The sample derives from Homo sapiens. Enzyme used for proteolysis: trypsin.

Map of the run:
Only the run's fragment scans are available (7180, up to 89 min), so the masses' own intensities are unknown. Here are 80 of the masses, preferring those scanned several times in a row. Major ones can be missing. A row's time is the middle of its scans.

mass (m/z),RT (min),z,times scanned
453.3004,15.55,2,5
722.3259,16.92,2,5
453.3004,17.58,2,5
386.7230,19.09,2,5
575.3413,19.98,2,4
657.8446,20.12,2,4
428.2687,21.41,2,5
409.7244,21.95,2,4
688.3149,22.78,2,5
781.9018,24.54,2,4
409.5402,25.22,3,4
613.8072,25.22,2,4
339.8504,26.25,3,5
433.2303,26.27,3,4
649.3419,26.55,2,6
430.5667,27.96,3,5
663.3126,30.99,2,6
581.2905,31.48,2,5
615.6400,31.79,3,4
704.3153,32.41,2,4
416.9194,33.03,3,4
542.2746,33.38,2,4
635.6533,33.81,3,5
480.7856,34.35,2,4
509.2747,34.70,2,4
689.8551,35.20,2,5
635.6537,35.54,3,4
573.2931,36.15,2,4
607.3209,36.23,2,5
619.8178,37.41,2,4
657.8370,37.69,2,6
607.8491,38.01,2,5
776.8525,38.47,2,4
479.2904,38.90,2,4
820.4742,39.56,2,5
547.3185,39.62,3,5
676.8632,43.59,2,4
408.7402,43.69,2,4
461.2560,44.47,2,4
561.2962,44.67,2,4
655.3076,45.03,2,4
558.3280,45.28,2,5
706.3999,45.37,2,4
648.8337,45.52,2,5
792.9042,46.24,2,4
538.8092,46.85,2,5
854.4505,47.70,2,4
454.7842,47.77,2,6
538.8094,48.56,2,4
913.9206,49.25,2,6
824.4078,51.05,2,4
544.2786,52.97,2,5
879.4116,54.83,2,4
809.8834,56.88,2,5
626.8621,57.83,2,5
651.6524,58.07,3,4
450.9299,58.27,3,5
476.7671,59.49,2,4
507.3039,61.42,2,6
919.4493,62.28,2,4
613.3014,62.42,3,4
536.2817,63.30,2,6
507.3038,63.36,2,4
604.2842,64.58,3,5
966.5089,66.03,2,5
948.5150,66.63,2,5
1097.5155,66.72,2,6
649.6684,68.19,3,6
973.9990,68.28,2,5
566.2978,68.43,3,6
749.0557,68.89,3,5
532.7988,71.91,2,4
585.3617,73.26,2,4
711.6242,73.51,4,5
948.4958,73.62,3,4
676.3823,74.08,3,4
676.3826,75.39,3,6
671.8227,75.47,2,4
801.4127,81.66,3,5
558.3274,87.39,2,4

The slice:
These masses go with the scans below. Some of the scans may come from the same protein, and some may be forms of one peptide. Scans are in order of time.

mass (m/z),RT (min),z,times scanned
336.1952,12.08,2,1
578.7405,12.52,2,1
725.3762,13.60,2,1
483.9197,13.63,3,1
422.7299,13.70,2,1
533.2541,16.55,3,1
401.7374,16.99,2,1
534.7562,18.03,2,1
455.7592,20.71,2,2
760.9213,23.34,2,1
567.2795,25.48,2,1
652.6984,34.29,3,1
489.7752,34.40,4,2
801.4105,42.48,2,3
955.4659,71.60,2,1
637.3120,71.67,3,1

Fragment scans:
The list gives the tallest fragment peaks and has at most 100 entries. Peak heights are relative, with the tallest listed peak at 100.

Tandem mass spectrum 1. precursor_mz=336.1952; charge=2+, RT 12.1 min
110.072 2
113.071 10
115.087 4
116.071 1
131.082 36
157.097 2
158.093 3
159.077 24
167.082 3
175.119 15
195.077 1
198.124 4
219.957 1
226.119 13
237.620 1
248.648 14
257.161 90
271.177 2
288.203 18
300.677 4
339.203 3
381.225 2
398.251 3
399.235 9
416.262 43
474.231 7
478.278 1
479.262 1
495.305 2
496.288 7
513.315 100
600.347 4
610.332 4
Identified fragments:
m/z 175.119: y1 +R
m/z 416.262: y4 +LGA
m/z 513.315: y5 +P
m/z 257.161: y5^2
m/z 600.347: y6 +S
m/z 300.677: y6^2
m/z 159.077: b2 +AS
m/z 158.093: y1-NH3
m/z 398.251: y4-H2O
m/z 399.235: y4-NH3
m/z 496.288: y5-NH3
m/z 248.648: y5-NH3^2
m/z 479.262: b6-H2O
m/z 131.082: a2
m/z 339.203: int. PLGA
Peptide call: ASPLGAR [90%]
Protein: Ataxin-2 (ATXN2, Q99700)

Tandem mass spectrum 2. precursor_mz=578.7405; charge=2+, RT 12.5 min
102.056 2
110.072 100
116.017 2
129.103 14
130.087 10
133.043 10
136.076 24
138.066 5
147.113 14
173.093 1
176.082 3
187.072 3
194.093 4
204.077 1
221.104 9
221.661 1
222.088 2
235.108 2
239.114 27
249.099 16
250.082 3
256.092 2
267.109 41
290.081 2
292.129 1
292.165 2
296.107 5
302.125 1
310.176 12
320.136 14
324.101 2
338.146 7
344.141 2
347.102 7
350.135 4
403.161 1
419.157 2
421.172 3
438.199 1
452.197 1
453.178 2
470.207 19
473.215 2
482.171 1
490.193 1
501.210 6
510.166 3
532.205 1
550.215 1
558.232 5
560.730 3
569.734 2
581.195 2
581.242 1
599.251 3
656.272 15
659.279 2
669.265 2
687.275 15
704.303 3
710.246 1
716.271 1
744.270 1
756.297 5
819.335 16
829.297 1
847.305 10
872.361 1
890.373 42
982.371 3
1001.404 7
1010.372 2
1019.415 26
Identified fragments:
m/z 147.113: y1 +K
m/z 310.176: y2 +Y
m/z 470.207: y3 +C(+57.02)
m/z 599.251: y4 +E
m/z 656.272: y5 +G
m/z 819.335: y6 +Y
m/z 890.373: y7 +A
m/z 1019.415: y8 +E
m/z 267.109: b2 +HE
m/z 338.146: b3 +A
m/z 501.210: b4 +Y
m/z 558.232: b5 +G
m/z 687.275: b6 +E
m/z 344.141: b6^2
m/z 847.305: b7 +C(+57.02)
m/z 1010.372: b8 +Y
m/z 129.103: y1-H2O
m/z 130.087: y1-NH3
m/z 292.165: y2-H2O
m/z 452.197: y3-H2O
m/z 453.178: y3-NH3
m/z 581.242: y4-H2O
m/z 872.361: y7-H2O
m/z 1001.404: y8-H2O
m/z 249.099: b2-H2O
m/z 320.136: b3-H2O
m/z 669.265: b6-H2O
m/z 829.297: b7-H2O
m/z 239.114: a2
m/z 473.215: a4
m/z 659.279: a6
m/z 982.371: a8
m/z 569.734: precursor-H2O^2
m/z 187.072: int. GE
m/z 235.108: int. AY
m/z 290.081: int. EC(+57.02)
m/z 292.129: int. AYG
m/z 296.107: int. C(+57.02)Y-CO
m/z 324.101: int. C(+57.02)Y
m/z 347.102: int. GEC(+57.02)
m/z 350.135: int. YGE
m/z 421.172: int. EAYG
m/z 510.166: int. YGEC(+57.02)
m/z 102.056: imm. E
m/z 110.072: imm. H
m/z 133.043: imm. C(cam)
m/z 136.076: imm. Y
Peptide call: HEAYGEC(+57.02)YK [99%]
Protein: Collagen alpha-2(VI) chain (COL6A2, P12110)

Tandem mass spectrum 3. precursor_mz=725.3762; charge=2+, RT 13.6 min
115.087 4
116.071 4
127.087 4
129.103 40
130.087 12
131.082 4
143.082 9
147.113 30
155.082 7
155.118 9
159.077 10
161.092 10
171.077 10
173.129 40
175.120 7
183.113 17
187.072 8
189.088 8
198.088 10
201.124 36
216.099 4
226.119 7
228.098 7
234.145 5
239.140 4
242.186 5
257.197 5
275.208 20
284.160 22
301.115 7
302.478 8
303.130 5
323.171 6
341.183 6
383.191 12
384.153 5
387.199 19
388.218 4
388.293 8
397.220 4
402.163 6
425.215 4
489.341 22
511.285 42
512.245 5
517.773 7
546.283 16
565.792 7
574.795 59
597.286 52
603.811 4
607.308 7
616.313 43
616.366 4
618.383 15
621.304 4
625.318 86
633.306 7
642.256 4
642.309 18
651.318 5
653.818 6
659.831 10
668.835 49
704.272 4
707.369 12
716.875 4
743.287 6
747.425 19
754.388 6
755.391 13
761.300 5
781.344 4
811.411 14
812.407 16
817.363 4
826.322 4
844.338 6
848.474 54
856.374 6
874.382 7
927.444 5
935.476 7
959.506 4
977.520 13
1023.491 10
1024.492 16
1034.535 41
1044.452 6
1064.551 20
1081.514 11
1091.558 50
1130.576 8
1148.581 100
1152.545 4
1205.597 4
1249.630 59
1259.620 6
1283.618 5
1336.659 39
Identified fragments:
m/z 147.113: y1 +K
m/z 275.208: y2 +K
m/z 388.293: y3 +L
m/z 489.341: y4 +T
m/z 618.383: y5 +E
m/z 747.425: y6 +E
m/z 848.474: y7 +T
m/z 977.520: y8 +E
m/z 1034.535: y9 +G
m/z 517.773: y9^2
m/z 1091.558: y10 +G
m/z 546.283: y10^2
m/z 1148.581: y11 +G
m/z 574.795: y11^2
m/z 1249.630: y12 +T
m/z 625.318: y12^2
m/z 1336.659: y13 +S
m/z 668.835: y13^2
m/z 201.124: b2 +IS
m/z 129.103: y1-H2O
m/z 130.087: y1-NH3
m/z 257.197: y2-H2O
m/z 959.506: y8-H2O
m/z 1130.576: y11-H2O
m/z 565.792: y11-H2O^2
m/z 616.313: y12-H2O^2
m/z 659.831: y13-H2O^2
m/z 183.113: b2-H2O
m/z 284.160: b3-H2O
m/z 341.183: b4-H2O
m/z 1044.452: b11-H2O
m/z 173.129: a2
m/z 131.082: int. TG-CO
m/z 159.077: int. TG
m/z 161.092: int. ST-CO
m/z 171.077: int. ST-H2O
m/z 187.072: int. GE
m/z 189.088: int. ST
m/z 198.088: int. TGG-H2O
m/z 216.099: int. TGG
m/z 242.186: int. LK
m/z 301.115: int. GGGE
m/z 303.130: int. STGG
Peptide call: ISTGGGETEETLKK [99%]
Protein: Periostin (POSTN, Q15063)

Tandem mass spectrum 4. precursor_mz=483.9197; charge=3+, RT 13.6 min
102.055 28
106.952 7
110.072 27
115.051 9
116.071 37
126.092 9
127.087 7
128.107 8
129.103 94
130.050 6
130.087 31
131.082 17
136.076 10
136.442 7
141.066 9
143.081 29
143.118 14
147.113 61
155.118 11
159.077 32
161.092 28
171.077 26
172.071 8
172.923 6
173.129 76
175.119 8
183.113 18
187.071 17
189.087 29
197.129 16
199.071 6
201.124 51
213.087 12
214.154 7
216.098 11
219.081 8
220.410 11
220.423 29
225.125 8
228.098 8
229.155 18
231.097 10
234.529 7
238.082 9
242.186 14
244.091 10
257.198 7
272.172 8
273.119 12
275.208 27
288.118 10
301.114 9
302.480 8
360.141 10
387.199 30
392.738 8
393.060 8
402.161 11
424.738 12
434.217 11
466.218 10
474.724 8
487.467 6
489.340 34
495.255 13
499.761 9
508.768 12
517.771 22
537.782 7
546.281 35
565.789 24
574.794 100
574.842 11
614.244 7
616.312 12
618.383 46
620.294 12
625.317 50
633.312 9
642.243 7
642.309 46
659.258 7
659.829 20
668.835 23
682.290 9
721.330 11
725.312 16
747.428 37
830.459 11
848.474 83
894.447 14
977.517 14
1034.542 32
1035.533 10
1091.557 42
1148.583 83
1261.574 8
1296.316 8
The same neutral mass as scan 3, at another charge and at about the same time. Recurring here: scan 3's y9, y9^2, y10, y10^2, y11, y11^2, y12^2 and y13^2.
Identified fragments:
m/z 147.113: y1 +K
m/z 275.208: y2 +K
m/z 489.340: y4 +TL
m/z 618.383: y5 +E
m/z 747.428: y6 +E
m/z 848.474: y7 +T
m/z 424.738: y7^2
m/z 977.517: y8 +E
m/z 1034.542: y9 +G
m/z 517.771: y9^2
m/z 1091.557: y10 +G
m/z 546.281: y10^2
m/z 1148.583: y11 +G
m/z 574.794: y11^2
m/z 625.317: y12^2 +T
m/z 668.835: y13^2 +S
m/z 201.124: b2 +IS
m/z 129.103: y1-H2O
m/z 130.087: y1-NH3
m/z 257.198: y2-H2O
m/z 830.459: y7-H2O
m/z 508.768: y9-H2O^2
m/z 565.789: y11-H2O^2
m/z 616.312: y12-H2O^2
m/z 659.829: y13-H2O^2
m/z 183.113: b2-H2O
m/z 173.129: a2
m/z 115.051: int. GG
m/z 131.082: int. TG-CO
m/z 141.066: int. TG-H2O
m/z 159.077: int. TG
m/z 161.092: int. ST-CO
m/z 171.077: int. ST-H2O
m/z 172.071: int. GGG
m/z 187.071: int. GE
m/z 189.087: int. ST
m/z 213.087: int. ET-H2O
m/z 216.098: int. TGG
m/z 231.097: int. ET
m/z 242.186: int. LK
m/z 244.091: int. GGE
m/z 273.119: int. TGGG
m/z 288.118: int. GET
m/z 301.114: int. GGGE
m/z 360.141: int. ETE
m/z 102.055: imm. E
Peptide call: ISTGGGETEETLKK [99%]
Protein: Periostin (POSTN, Q15063)

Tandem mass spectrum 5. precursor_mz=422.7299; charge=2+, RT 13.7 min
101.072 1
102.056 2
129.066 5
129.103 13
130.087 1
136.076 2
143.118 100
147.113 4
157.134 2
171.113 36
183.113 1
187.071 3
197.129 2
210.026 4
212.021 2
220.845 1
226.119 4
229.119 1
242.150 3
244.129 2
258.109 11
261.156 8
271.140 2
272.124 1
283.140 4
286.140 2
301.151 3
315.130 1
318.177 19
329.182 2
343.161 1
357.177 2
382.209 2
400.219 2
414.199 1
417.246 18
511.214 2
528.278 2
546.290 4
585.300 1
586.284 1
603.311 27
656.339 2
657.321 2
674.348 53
Identified fragments:
m/z 147.113: y1 +K
m/z 261.156: y2 +N
m/z 318.177: y3 +G
m/z 417.246: y4 +V
m/z 546.290: y5 +E
m/z 603.311: y6 +G
m/z 674.348: y7 +A
m/z 171.113: b2 +GL
m/z 242.150: b3 +A
m/z 129.103: y1-H2O
m/z 130.087: y1-NH3
m/z 244.129: y2-NH3
m/z 301.151: y3-NH3
m/z 400.219: y4-NH3
m/z 528.278: y5-H2O
m/z 585.300: y6-H2O
m/z 586.284: y6-NH3
m/z 656.339: y7-H2O
m/z 657.321: y7-NH3
m/z 143.118: a2
m/z 101.072: int. AG-CO
m/z 129.066: int. AG
m/z 187.071: int. GE
m/z 229.119: int. EV
m/z 258.109: int. AGE
m/z 271.140: int. VGN
m/z 286.140: int. GEV
m/z 343.161: int. GEVG
m/z 357.177: int. AGEV
m/z 102.056: imm. E
Peptide call: GLAGEVGNK [99%]
Protein: Collagen alpha-2(VI) chain (COL6A2, P12110)

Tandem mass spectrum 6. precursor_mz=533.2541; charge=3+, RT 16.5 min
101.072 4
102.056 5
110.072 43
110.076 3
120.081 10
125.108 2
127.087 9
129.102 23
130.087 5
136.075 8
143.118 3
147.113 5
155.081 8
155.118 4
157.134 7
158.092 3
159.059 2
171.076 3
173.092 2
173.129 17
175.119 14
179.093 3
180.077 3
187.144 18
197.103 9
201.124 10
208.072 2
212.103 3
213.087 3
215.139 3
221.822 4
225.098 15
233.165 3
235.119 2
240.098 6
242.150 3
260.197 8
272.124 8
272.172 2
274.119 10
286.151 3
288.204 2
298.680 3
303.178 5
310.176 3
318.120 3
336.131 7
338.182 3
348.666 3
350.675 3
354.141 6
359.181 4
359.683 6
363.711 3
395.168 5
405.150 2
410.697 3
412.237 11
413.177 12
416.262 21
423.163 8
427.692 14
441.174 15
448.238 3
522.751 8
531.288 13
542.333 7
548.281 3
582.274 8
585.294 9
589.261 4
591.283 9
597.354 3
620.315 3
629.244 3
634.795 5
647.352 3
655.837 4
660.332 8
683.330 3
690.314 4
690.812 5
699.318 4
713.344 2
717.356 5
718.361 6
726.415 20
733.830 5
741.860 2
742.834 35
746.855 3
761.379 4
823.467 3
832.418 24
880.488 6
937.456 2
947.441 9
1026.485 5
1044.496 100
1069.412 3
Identified fragments:
m/z 175.119: y1 +R
m/z 303.178: y2 +Q
m/z 416.262: y3 +L
m/z 531.288: y4 +D
m/z 660.332: y5 +E
m/z 761.379: y6 +T
m/z 832.418: y7 +A
m/z 947.441: y8 +D
m/z 1044.496: y9 +P
m/z 522.751: y9^2
m/z 591.283: y10^2 +H
m/z 634.795: y11^2 +S
m/z 699.318: y12^2 +E
m/z 742.834: y13^2 +S
m/z 201.124: b2 +LS
m/z 158.092: y1-NH3
m/z 286.151: y2-NH3
m/z 1026.485: y9-H2O
m/z 582.274: y10-H2O^2
m/z 690.314: y12-H2O^2
m/z 733.830: y13-H2O^2
m/z 173.129: a2
m/z 155.081: int. AT-H2O
m/z 173.092: int. AT
m/z 197.103: int. SH-CO
m/z 213.087: int. PD
m/z 225.098: int. SH
m/z 235.119: int. HP
m/z 242.150: int. LQ
m/z 336.131: int. ESH-H2O
m/z 354.141: int. ESH
m/z 441.174: int. SESH
m/z 629.244: int. PDATED
m/z 101.072: imm. Q
m/z 102.056: imm. E
m/z 110.072: imm. H
m/z 690.812: y12-H2O^2+i
Peptide call: LSESHPDATEDLQR [99%]
Protein: Spectrin alpha chain, erythrocytic 1 (SPTA1, P02549)

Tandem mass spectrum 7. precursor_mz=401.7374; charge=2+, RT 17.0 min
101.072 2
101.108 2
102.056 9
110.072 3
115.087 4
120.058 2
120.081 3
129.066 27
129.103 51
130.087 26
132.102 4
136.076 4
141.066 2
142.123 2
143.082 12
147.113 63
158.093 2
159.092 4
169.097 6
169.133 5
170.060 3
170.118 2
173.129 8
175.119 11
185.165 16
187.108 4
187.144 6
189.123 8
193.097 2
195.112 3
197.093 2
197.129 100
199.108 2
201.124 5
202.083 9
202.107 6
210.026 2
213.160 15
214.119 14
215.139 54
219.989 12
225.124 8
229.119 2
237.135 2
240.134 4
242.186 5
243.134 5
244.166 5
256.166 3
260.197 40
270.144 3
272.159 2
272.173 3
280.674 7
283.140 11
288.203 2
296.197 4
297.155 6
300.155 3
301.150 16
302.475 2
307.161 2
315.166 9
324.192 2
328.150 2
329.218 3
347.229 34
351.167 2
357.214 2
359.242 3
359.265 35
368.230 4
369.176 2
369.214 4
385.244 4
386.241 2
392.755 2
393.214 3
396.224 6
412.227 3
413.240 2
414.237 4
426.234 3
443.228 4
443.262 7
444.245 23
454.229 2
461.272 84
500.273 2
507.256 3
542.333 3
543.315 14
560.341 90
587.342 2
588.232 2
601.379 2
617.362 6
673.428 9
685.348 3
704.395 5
Identified fragments:
m/z 147.113: y1 +K
m/z 260.197: y2 +L
m/z 347.229: y3 +S
m/z 461.272: y4 +N
m/z 560.341: y5 +V
m/z 280.674: y5^2
m/z 673.428: y6 +I
m/z 243.134: b2 +EI
m/z 129.103: y1-H2O
m/z 130.087: y1-NH3
m/z 242.186: y2-H2O
m/z 329.218: y3-H2O
m/z 443.262: y4-H2O
m/z 444.245: y4-NH3
m/z 542.333: y5-H2O
m/z 543.315: y5-NH3
m/z 272.159: y5-NH3^2
m/z 225.124: b2-H2O
m/z 324.192: b3-H2O
m/z 102.056: a1
m/z 215.139: a2
m/z 173.129: int. SL-CO
m/z 185.165: int. IV-CO
m/z 201.124: int. SL
m/z 202.083: int. NS
m/z 213.160: int. IV
m/z 214.119: int. VN
m/z 283.140: int. VNS-H2O
m/z 297.155: int. NSL-H2O
m/z 301.150: int. VNS
m/z 315.166: int. NSL
m/z 414.237: int. IVNS
m/z 101.108: imm. K
Peptide call: EIVNSLK [99%]
Protein: Fibroleukin (FGL2, Q14314)

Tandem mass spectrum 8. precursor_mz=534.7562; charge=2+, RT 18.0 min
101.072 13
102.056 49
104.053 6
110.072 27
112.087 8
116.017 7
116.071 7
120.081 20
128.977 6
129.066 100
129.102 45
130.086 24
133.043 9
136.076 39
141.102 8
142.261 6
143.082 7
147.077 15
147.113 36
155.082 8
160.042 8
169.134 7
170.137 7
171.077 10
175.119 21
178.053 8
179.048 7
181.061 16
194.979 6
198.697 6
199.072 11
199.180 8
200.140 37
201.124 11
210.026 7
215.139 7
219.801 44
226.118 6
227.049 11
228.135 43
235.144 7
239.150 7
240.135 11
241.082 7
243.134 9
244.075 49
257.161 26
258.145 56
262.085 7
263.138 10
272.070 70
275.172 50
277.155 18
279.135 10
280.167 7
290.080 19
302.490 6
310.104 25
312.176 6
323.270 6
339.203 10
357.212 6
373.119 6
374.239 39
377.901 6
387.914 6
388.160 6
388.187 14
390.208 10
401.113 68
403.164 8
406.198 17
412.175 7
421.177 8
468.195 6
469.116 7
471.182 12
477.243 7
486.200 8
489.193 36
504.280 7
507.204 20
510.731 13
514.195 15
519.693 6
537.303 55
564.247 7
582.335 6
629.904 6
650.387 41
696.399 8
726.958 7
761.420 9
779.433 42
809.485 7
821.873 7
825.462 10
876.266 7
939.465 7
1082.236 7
Identified fragments:
m/z 147.113: y1 +K
m/z 275.172: y2 +Q
m/z 374.239: y3 +V
m/z 537.303: y4 +Y
m/z 650.387: y5 +L
m/z 779.433: y6 +E
m/z 939.465: y7 +C(+57.02)
m/z 290.080: b2 +EC(+57.02)
m/z 129.102: y1-H2O
m/z 130.086: y1-NH3
m/z 257.161: y2-H2O
m/z 258.145: y2-NH3
m/z 357.212: y3-NH3
m/z 761.420: y6-H2O
m/z 272.070: b2-H2O
m/z 401.113: b3-H2O
m/z 514.195: b4-H2O
m/z 102.056: a1
m/z 262.085: a2
m/z 388.187: int. ELY-H2O
m/z 403.164: int. C(+57.02)EL
m/z 406.198: int. ELY
m/z 504.280: int. LYVQ
m/z 101.072: imm. Q
m/z 133.043: imm. C(cam)
m/z 136.076: imm. Y
Peptide call: EC(+57.02)ELYVQK [99%]
Protein: cAMP-dependent protein kinase type I-alpha regulatory subunit (PRKAR1A, P10644)

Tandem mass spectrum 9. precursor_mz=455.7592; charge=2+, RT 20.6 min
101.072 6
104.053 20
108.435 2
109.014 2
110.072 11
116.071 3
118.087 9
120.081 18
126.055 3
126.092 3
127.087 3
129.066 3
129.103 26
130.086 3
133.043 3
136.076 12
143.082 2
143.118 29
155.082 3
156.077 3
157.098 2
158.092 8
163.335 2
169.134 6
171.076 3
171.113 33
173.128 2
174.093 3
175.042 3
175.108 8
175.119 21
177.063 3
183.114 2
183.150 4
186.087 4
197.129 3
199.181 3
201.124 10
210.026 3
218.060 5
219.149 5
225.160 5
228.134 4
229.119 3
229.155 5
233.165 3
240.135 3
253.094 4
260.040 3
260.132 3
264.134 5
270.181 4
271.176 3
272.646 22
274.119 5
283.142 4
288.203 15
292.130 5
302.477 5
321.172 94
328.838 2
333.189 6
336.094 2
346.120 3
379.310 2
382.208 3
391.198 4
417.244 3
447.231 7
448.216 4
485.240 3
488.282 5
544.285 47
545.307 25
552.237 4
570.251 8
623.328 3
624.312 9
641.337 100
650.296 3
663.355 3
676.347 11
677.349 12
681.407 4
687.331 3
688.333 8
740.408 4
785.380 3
Identified fragments:
m/z 175.119: y1 +R
m/z 333.189: y3 +AS
m/z 447.231: y4 +N
m/z 544.285: y5 +P
m/z 272.646: y5^2
m/z 641.337: y6 +P
m/z 321.172: y6^2
m/z 740.408: y7 +V
m/z 171.113: b2 +GL
m/z 270.181: b3 +V
m/z 158.092: y1-NH3
m/z 264.134: y5-NH3^2
m/z 623.328: y6-H2O
m/z 624.312: y6-NH3
m/z 143.118: a2
m/z 169.134: int. VP-CO
m/z 186.087: int. NA
m/z 197.129: int. VP
m/z 283.142: int. PNA
Peptide call: GLVPPNASR [99%]
Protein: Galectin-7 (LGALS7, P47929)

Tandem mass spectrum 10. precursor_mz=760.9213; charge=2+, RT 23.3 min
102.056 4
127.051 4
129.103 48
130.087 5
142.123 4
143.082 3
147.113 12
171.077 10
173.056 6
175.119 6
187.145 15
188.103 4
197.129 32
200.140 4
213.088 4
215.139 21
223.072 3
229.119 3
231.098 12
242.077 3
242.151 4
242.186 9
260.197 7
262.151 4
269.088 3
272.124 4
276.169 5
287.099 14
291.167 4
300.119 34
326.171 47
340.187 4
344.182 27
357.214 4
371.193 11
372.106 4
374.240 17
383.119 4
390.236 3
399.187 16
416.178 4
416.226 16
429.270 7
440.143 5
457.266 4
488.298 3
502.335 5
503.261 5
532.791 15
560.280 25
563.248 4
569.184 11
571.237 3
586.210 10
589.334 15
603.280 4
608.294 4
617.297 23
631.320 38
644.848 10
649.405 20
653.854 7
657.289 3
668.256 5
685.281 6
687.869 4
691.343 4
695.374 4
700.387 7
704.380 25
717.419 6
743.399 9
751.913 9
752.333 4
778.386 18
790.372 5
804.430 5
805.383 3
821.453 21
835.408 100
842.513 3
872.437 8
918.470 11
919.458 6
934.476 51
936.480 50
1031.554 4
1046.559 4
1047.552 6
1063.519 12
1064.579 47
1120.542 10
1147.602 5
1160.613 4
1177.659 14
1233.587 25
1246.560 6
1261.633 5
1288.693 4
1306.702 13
Identified fragments:
m/z 147.113: y1 +K
m/z 260.197: y2 +L
m/z 374.240: y3 +N
m/z 502.335: y4 +K
m/z 649.405: y5 +F
m/z 821.453: y7 +GD
m/z 936.480: y8 +D
m/z 1064.579: y9 +K
m/z 532.791: y9^2
m/z 1177.659: y10 +I
m/z 589.334: y10^2
m/z 1306.702: y11 +E
m/z 653.854: y11^2
m/z 704.380: y12^2 +T
m/z 215.139: b2 +IT
m/z 344.182: b3 +E
m/z 457.266: b4 +I
m/z 700.387: b6 +KD
m/z 872.437: b8 +GD
m/z 1147.602: b10 +FK
m/z 1261.633: b11 +N
m/z 631.320: b11^2
m/z 687.869: b12^2 +L
m/z 129.103: y1-H2O
m/z 130.087: y1-NH3
m/z 242.186: y2-H2O
m/z 357.214: y3-NH3
m/z 804.430: y7-NH3
m/z 918.470: y8-H2O
m/z 919.458: y8-NH3
m/z 1046.559: y9-H2O
m/z 1047.552: y9-NH3
m/z 1288.693: y11-H2O
m/z 644.848: y11-H2O^2
m/z 695.374: y12-H2O^2
m/z 197.129: b2-H2O
m/z 326.171: b3-H2O
m/z 187.145: a2
m/z 429.270: a4
m/z 751.913: precursor-H2O^2
m/z 173.056: int. DG
m/z 213.088: int. TE-H2O
m/z 231.098: int. TE
m/z 276.169: int. FK
m/z 416.178: int. KDGD
m/z 102.056: imm. E
Peptide call: ITEIKDGDFKNLK [99%]
Protein: Decorin (DCN, P07585)

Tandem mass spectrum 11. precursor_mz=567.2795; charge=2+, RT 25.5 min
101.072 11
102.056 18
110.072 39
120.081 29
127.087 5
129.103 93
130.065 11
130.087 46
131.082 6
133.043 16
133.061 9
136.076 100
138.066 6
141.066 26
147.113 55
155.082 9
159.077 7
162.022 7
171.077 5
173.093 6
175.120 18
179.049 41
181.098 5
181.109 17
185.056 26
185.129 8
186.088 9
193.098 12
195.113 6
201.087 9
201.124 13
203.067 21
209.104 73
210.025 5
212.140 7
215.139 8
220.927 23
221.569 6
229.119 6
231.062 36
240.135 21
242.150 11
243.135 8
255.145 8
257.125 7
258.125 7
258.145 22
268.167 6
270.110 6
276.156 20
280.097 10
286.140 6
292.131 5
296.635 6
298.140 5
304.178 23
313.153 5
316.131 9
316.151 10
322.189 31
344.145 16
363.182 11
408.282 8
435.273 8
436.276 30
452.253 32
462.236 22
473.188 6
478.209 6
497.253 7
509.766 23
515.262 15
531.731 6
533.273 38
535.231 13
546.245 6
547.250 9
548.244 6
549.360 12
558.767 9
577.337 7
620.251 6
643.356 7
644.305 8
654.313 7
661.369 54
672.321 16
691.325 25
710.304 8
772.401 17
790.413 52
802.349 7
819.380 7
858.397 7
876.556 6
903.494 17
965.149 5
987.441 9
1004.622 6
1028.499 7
Identified fragments:
m/z 147.113: y1 +K
m/z 276.156: y2 +E
m/z 462.236: y3 +W
m/z 533.273: y4 +A
m/z 661.369: y5 +K
m/z 790.413: y6 +E
m/z 903.494: y7 +L
m/z 452.253: y7^2
m/z 509.766: y8^2 +D
m/z 231.062: b2 +DD
m/z 344.145: b3 +L
m/z 473.188: b4 +E
m/z 672.321: b6 +KA
m/z 858.397: b7 +W
m/z 987.441: b8 +E
m/z 129.103: y1-H2O
m/z 130.087: y1-NH3
m/z 258.145: y2-H2O
m/z 515.262: y4-H2O
m/z 643.356: y5-H2O
m/z 772.401: y6-H2O
m/z 654.313: b6-H2O
m/z 203.067: a2
m/z 316.151: a3
m/z 558.767: precursor-NH3^2
m/z 102.056: imm. E
Peptide call: DDLEKAWEK [99%]
Protein: Spectrin alpha chain, erythrocytic 1 (SPTA1, P02549)
Looks chimeric with: EALQGVGDMGR [z=2] - y1 175.120, b2 201.087, y3 363.182, y4 478.209, y5 535.231, y7 691.325, y8 819.380

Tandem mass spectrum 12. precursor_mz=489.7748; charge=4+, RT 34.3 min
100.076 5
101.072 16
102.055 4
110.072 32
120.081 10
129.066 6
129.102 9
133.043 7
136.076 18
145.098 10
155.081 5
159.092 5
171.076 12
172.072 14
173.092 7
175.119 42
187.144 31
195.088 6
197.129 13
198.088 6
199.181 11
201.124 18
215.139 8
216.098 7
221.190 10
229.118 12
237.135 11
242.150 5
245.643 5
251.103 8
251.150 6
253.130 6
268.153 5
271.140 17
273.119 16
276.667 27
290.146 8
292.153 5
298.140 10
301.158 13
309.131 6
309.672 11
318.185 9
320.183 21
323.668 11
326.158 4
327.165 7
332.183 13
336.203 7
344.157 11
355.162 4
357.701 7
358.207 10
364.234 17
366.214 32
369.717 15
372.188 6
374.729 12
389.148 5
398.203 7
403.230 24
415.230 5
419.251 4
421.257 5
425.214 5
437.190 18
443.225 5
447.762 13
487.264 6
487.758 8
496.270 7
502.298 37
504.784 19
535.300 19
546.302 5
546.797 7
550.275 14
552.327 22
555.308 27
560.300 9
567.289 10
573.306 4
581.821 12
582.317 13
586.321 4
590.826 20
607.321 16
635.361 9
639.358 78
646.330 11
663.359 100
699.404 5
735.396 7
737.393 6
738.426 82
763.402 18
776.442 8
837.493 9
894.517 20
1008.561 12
Identified fragments:
m/z 175.119: y1 +R
m/z 290.146: y2 +D
m/z 403.230: y3 +I
m/z 502.298: y4 +V
m/z 639.358: y5 +H
m/z 320.183: y5^2
m/z 738.426: y6 +V
m/z 369.717: y6^2
m/z 837.493: y7 +V
m/z 419.251: y7^2
m/z 894.517: y8 +G
m/z 447.762: y8^2
m/z 1008.561: y9 +N
m/z 504.784: y9^2
m/z 555.308: y10^2 +T
m/z 590.826: y11^2 +A
m/z 364.234: b3 +IIH
m/z 421.257: b4 +G
m/z 535.300: b5 +N
m/z 268.153: b5^2
m/z 663.359: b6 +Q
m/z 332.183: b6^2
m/z 776.442: b7 +I
m/z 560.300: b11^2
m/z 273.119: y2-NH3
m/z 496.270: y9-NH3^2
m/z 546.302: y10-H2O^2
m/z 546.797: y10-NH3^2
m/z 581.821: y11-H2O^2
m/z 582.317: y11-NH3^2
m/z 646.330: b6-NH3
m/z 323.668: b6-NH3^2
m/z 199.181: a2
m/z 635.361: a6
m/z 145.098: int. AT-CO
m/z 155.081: int. AT-H2O
m/z 172.072: int. GN
m/z 173.092: int. AT
m/z 195.088: int. HG
m/z 198.088: int. TN-H2O
m/z 201.124: int. ID-CO
m/z 216.098: int. TN
m/z 229.118: int. ID
m/z 237.135: int. VH
m/z 242.150: int. QI
m/z 251.150: int. IH
m/z 271.140: int. NGV
m/z 309.131: int. HGN
m/z 336.203: int. VVH
m/z 344.157: int. ATNG
m/z 372.188: int. TNGV
m/z 437.190: int. HGNQ
m/z 101.072: imm. Q
m/z 110.072: imm. H
Peptide call: IIHGNQIATNGVVHVIDR [99%]
Protein: Periostin (POSTN, Q15063)

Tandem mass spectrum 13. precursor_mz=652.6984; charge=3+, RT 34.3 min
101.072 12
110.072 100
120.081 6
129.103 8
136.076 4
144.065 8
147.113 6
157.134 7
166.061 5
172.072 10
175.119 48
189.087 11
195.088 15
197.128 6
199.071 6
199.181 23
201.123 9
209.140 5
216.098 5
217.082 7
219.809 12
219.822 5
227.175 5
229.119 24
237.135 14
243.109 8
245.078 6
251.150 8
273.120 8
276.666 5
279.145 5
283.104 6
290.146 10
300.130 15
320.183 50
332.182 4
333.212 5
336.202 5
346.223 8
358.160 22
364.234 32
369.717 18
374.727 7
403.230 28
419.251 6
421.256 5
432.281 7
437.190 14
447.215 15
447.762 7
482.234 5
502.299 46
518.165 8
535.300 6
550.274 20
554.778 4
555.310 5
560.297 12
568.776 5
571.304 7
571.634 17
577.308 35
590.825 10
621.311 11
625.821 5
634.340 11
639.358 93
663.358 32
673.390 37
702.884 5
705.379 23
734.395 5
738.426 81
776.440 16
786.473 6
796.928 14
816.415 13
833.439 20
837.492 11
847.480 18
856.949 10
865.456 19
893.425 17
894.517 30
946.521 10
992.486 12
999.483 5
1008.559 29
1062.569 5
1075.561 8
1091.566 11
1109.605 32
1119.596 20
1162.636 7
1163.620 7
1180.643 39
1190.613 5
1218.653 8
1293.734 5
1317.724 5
Same neutral mass as scan 12, in a different charge state and at about the same time. Shared peaks include that scan's y6^2, y7, y7^2, y8, y8^2, y9, y10^2 and y11^2.
Identified fragments:
m/z 175.119: y1 +R
m/z 290.146: y2 +D
m/z 403.230: y3 +I
m/z 502.299: y4 +V
m/z 639.358: y5 +H
m/z 320.183: y5^2
m/z 738.426: y6 +V
m/z 369.717: y6^2
m/z 837.492: y7 +V
m/z 419.251: y7^2
m/z 894.517: y8 +G
m/z 447.762: y8^2
m/z 1008.559: y9 +N
m/z 1109.605: y10 +T
m/z 555.310: y10^2
m/z 1180.643: y11 +A
m/z 590.825: y11^2
m/z 1293.734: y12 +I
m/z 796.928: y15^2 +GNQ
m/z 865.456: y16^2 +H
m/z 577.308: y16^3
m/z 227.175: b2 +II
m/z 364.234: b3 +H
m/z 421.256: b4 +G
m/z 535.300: b5 +N
m/z 663.358: b6 +Q
m/z 332.182: b6^2
m/z 776.440: b7 +I
m/z 847.480: b8 +A
m/z 1062.569: b10 +TN
m/z 1119.596: b11 +G
m/z 560.297: b11^2
m/z 1218.653: b12 +V
m/z 1317.724: b13 +V
m/z 273.120: y2-NH3
m/z 1162.636: y11-H2O
m/z 1163.620: y11-NH3
m/z 702.884: y13-NH3^2
m/z 856.949: y16-NH3^2
m/z 346.223: b3-H2O
m/z 199.181: a2
m/z 172.072: int. GN
m/z 195.088: int. HG
m/z 201.123: int. ID-CO
m/z 209.140: int. VH-CO
m/z 216.098: int. TN
m/z 229.119: int. ID
m/z 237.135: int. VH
m/z 243.109: int. NQ
m/z 251.150: int. IH
m/z 300.130: int. GNQ
m/z 336.202: int. VVH
m/z 437.190: int. HGNQ
m/z 101.072: imm. Q
m/z 110.072: imm. H
Peptide call: IIHGNQIATNGVVHVIDR [99%]
Protein: Periostin (POSTN, Q15063)

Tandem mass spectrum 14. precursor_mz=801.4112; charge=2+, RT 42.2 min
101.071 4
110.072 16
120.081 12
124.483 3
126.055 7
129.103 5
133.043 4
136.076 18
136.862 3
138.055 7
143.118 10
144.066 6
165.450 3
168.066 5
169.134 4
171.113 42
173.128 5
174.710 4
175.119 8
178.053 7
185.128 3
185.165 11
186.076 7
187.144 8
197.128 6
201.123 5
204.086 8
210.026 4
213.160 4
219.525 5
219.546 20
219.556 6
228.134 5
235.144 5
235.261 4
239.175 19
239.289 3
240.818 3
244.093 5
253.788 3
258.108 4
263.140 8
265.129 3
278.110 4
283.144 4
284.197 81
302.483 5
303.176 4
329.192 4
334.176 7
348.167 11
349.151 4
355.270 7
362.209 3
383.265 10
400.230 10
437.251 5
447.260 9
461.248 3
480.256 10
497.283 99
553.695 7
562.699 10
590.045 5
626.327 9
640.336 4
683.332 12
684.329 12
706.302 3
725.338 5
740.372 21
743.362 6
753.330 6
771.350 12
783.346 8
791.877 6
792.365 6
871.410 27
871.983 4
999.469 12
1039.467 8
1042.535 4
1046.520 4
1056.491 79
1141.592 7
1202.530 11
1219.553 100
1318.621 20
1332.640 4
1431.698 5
Identified fragments:
m/z 175.119: y1 +R
m/z 303.176: y3 +GA
m/z 400.230: y4 +P
m/z 497.283: y5 +P
m/z 626.327: y6 +E
m/z 740.372: y7 +N
m/z 871.410: y8 +M
m/z 999.469: y9 +Q
m/z 1056.491: y10 +G
m/z 1219.553: y11 +Y
m/z 1318.621: y12 +V
m/z 1431.698: y13 +L
m/z 171.113: b2 +VA
m/z 284.197: b3 +L
m/z 383.265: b4 +V
m/z 480.256: y5-NH3
m/z 1039.467: y10-NH3
m/z 1202.530: y11-NH3
m/z 743.362: y14-NH3^2
m/z 143.118: a2
m/z 355.270: a4
m/z 185.128: int. AL
m/z 185.165: int. LV-CO
m/z 213.160: int. LV
m/z 235.144: int. VY-CO
m/z 244.093: int. NE
m/z 263.140: int. VY
m/z 349.151: int. YGQ
m/z 447.260: int. ALVY
m/z 101.071: imm. Q
m/z 136.076: imm. Y
Peptide call: VALVYGQMNEPPGAR [99%]
Protein: ATP synthase F(1) complex subunit beta, mitochondrial (ATP5F1B, P06576)

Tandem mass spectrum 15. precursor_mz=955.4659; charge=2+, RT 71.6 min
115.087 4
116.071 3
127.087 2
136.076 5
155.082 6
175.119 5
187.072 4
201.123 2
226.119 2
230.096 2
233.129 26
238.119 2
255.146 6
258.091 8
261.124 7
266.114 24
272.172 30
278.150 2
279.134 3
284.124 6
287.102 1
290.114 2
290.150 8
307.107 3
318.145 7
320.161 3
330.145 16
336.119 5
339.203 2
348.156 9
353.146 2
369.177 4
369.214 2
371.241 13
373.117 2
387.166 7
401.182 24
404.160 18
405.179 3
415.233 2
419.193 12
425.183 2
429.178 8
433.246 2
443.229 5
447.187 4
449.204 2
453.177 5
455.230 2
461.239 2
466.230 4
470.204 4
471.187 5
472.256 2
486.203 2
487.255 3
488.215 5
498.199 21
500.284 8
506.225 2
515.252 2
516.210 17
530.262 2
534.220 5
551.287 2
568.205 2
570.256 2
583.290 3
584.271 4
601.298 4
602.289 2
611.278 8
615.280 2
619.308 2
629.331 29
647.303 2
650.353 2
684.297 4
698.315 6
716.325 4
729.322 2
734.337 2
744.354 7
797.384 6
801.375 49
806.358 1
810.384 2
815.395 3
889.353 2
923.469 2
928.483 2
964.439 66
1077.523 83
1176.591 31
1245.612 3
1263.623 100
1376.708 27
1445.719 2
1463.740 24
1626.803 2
Identified fragments:
m/z 175.119: y1 +R
m/z 272.172: y2 +P
m/z 371.241: y3 +V
m/z 500.284: y4 +E
m/z 629.331: y5 +E
m/z 744.354: y6 +D
m/z 801.375: y7 +G
m/z 964.439: y8 +Y
m/z 1077.523: y9 +L
m/z 1176.591: y10 +V
m/z 1263.623: y11 +S
m/z 1376.708: y12 +I
m/z 1463.740: y13 +S
m/z 1626.803: y14 +Y
m/z 187.072: b2 +EG
m/z 284.124: b3 +P
m/z 447.187: b4 +Y
m/z 534.220: b5 +S
m/z 647.303: b6 +I
m/z 734.337: b7 +S
m/z 255.146: y2-NH3
m/z 530.262: y9-H2O^2
m/z 1245.612: y11-H2O
m/z 1445.719: y13-H2O
m/z 266.114: b3-H2O
m/z 429.178: b4-H2O
m/z 516.210: b5-H2O
m/z 716.325: b7-H2O
m/z 815.395: b8-H2O
m/z 928.483: b9-H2O
m/z 419.193: a4
m/z 506.225: a5
m/z 619.308: a6
m/z 127.087: int. GP-CO
m/z 155.082: int. GP
m/z 201.123: int. SI
m/z 233.129: int. PY-CO
m/z 261.124: int. PY
m/z 318.145: int. GPY
m/z 330.145: int. PYS-H2O
m/z 336.119: int. YGD
m/z 348.156: int. PYS
m/z 405.179: int. GPYS
m/z 433.246: int. VLYG
m/z 449.204: int. LYGD
m/z 461.239: int. PYSI
m/z 136.076: imm. Y
Peptide call: EGPYSISVLYGDEEVPR [99%]
Protein: Filamin-A (FLNA, P21333)

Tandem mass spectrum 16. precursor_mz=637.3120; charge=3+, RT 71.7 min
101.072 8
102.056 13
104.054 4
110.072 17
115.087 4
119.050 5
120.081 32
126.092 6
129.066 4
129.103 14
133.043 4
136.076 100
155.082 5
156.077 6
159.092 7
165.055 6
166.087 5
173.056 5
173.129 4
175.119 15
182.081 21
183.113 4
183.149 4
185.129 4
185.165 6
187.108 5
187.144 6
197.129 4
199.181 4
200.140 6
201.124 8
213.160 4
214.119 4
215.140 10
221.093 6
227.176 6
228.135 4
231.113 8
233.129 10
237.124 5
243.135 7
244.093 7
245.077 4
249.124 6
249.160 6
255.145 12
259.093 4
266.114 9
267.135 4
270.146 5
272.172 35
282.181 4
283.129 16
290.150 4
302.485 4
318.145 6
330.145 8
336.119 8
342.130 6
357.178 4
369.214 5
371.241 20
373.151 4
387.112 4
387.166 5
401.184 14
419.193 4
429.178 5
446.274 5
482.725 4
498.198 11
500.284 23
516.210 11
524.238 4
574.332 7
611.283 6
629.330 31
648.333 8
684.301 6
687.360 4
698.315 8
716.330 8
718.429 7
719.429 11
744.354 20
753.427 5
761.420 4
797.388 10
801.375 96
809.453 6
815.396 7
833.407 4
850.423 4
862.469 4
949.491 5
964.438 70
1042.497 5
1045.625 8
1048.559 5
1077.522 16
Same neutral mass as scan 15, at another charge and at about the same time. Recurring here: scan 15's y2, y3, y4, y5, y6, y7, y8 and y9.
Identified fragments:
m/z 175.119: y1 +R
m/z 272.172: y2 +P
m/z 371.241: y3 +V
m/z 500.284: y4 +E
m/z 629.330: y5 +E
m/z 744.354: y6 +D
m/z 801.375: y7 +G
m/z 964.438: y8 +Y
m/z 482.725: y8^2
m/z 1077.522: y9 +L
m/z 833.407: b8
m/z 255.145: y2-NH3
m/z 266.114: b3-H2O
m/z 429.178: b4-H2O
m/z 516.210: b5-H2O
m/z 716.330: b7-H2O
m/z 815.396: b8-H2O
m/z 102.056: a1
m/z 155.082: int. GP
m/z 173.056: int. GD
m/z 173.129: int. SI-CO
m/z 183.113: int. SI-H2O
m/z 185.165: int. VL-CO
m/z 187.108: int. SV
m/z 197.129: int. VP
m/z 201.124: int. SI
m/z 213.160: int. VL
m/z 221.093: int. YG
m/z 245.077: int. DE
m/z 259.093: int. EE
m/z 318.145: int. GPY
m/z 336.119: int. YGD
m/z 136.076: imm. Y
Peptide call: EGPYSISVLYGDEEVPR [99%]
Protein: Filamin-A (FLNA, P21333)

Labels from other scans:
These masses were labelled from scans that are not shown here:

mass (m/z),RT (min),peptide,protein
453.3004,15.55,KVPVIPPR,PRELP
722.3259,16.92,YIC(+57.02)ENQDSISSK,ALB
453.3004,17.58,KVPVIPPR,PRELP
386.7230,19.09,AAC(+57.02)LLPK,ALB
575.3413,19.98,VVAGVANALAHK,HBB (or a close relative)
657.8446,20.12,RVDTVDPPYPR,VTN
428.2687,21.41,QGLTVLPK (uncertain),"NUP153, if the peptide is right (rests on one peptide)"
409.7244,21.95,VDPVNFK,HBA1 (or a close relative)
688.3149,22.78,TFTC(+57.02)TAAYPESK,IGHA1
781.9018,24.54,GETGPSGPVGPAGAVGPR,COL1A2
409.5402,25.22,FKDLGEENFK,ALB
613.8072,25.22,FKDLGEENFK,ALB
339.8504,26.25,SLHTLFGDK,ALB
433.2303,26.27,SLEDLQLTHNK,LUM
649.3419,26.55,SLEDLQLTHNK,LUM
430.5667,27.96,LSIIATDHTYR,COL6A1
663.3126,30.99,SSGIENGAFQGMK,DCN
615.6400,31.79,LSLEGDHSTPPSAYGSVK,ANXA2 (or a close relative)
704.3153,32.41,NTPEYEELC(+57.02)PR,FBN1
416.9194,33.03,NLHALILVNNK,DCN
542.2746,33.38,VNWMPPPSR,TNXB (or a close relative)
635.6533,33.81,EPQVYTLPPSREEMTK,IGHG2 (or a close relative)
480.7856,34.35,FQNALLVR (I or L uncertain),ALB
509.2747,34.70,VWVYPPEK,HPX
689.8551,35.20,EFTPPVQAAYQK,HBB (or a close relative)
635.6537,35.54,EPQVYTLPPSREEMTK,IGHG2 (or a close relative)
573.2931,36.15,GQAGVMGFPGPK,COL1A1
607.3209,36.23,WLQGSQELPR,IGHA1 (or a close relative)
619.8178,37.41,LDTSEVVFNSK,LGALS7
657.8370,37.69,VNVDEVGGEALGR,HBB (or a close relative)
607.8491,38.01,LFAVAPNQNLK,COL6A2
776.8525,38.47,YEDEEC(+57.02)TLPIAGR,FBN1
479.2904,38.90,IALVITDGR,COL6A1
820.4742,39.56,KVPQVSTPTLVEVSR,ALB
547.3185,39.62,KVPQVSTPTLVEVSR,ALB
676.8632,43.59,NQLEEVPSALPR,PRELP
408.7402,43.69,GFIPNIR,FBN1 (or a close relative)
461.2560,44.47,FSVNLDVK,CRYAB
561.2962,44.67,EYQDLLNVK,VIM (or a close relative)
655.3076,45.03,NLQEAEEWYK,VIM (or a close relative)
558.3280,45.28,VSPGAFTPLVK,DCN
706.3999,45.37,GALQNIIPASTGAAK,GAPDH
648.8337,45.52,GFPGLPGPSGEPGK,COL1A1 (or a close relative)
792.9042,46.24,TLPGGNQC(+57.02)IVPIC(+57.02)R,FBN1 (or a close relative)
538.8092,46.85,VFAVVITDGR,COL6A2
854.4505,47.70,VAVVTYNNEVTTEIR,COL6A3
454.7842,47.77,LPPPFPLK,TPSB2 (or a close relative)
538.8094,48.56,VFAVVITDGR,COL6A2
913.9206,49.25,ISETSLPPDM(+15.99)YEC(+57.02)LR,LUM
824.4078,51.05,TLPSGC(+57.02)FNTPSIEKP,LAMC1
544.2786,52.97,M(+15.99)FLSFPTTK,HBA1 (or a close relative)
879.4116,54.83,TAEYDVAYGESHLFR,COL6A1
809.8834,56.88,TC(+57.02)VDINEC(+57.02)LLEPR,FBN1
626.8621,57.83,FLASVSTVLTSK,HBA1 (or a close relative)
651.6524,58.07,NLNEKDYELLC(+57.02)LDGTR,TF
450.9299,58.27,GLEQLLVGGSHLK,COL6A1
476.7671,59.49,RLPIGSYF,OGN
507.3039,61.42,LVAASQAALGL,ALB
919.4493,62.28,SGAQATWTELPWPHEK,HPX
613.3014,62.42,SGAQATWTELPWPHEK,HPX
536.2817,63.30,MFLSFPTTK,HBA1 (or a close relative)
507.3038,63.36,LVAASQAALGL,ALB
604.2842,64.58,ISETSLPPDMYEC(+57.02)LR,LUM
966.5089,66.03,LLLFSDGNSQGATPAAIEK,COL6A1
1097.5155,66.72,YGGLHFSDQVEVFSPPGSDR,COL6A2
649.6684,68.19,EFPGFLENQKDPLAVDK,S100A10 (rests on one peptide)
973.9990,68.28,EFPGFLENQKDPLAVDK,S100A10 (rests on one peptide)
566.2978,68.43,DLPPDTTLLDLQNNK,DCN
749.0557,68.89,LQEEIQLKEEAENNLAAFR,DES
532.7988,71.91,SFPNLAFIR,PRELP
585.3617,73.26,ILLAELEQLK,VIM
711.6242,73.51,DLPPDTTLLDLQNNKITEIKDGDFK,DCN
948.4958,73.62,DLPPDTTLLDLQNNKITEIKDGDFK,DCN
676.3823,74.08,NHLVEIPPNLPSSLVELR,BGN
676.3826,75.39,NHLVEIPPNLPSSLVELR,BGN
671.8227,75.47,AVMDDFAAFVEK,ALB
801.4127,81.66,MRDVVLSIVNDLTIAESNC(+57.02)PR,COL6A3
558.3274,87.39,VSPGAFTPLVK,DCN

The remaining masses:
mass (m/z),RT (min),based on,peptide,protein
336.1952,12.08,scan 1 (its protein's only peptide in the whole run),ASPLGAR,ATXN2 (rests on one peptide)
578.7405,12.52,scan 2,HEAYGEC(+57.02)YK,COL6A2
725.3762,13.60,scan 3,ISTGGGETEETLKK,POSTN
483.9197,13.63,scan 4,ISTGGGETEETLKK,POSTN
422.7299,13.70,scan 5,GLAGEVGNK,COL6A2
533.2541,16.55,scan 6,LSESHPDATEDLQR,SPTA1
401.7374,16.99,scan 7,EIVNSLK,FGL2
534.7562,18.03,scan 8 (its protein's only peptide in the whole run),EC(+57.02)ELYVQK,PRKAR1A (rests on one peptide)
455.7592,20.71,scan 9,GLVPPNASR,LGALS7
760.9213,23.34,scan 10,ITEIKDGDFKNLK,DCN
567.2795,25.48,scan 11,DDLEKAWEK,SPTA1
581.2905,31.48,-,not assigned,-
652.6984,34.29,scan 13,IIHGNQIATNGVVHVIDR,POSTN
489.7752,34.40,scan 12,IIHGNQIATNGVVHVIDR,POSTN
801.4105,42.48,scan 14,VALVYGQMNEPPGAR,ATP5F1B
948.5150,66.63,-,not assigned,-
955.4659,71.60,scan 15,EGPYSISVLYGDEEVPR,FLNA
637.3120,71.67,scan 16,EGPYSISVLYGDEEVPR,FLNA

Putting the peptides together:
- Scans 2 and 5: 2 peptides of Collagen alpha-2(VI) chain (COL6A2, P12110). These scans cover residues 240-248 and 454-462 of its 1019 residues.
- Scans 3, 4, 12 and 13: 2 peptides of Periostin (POSTN, Q15063). These scans cover residues 211-228 and 765-778 of its 836 residues.
- Scans 6 and 11: 2 peptides of Spectrin alpha chain, erythrocytic 1 (SPTA1, P02549). These scans cover residues 1249-1262 and 1378-1386 of its 2419 residues.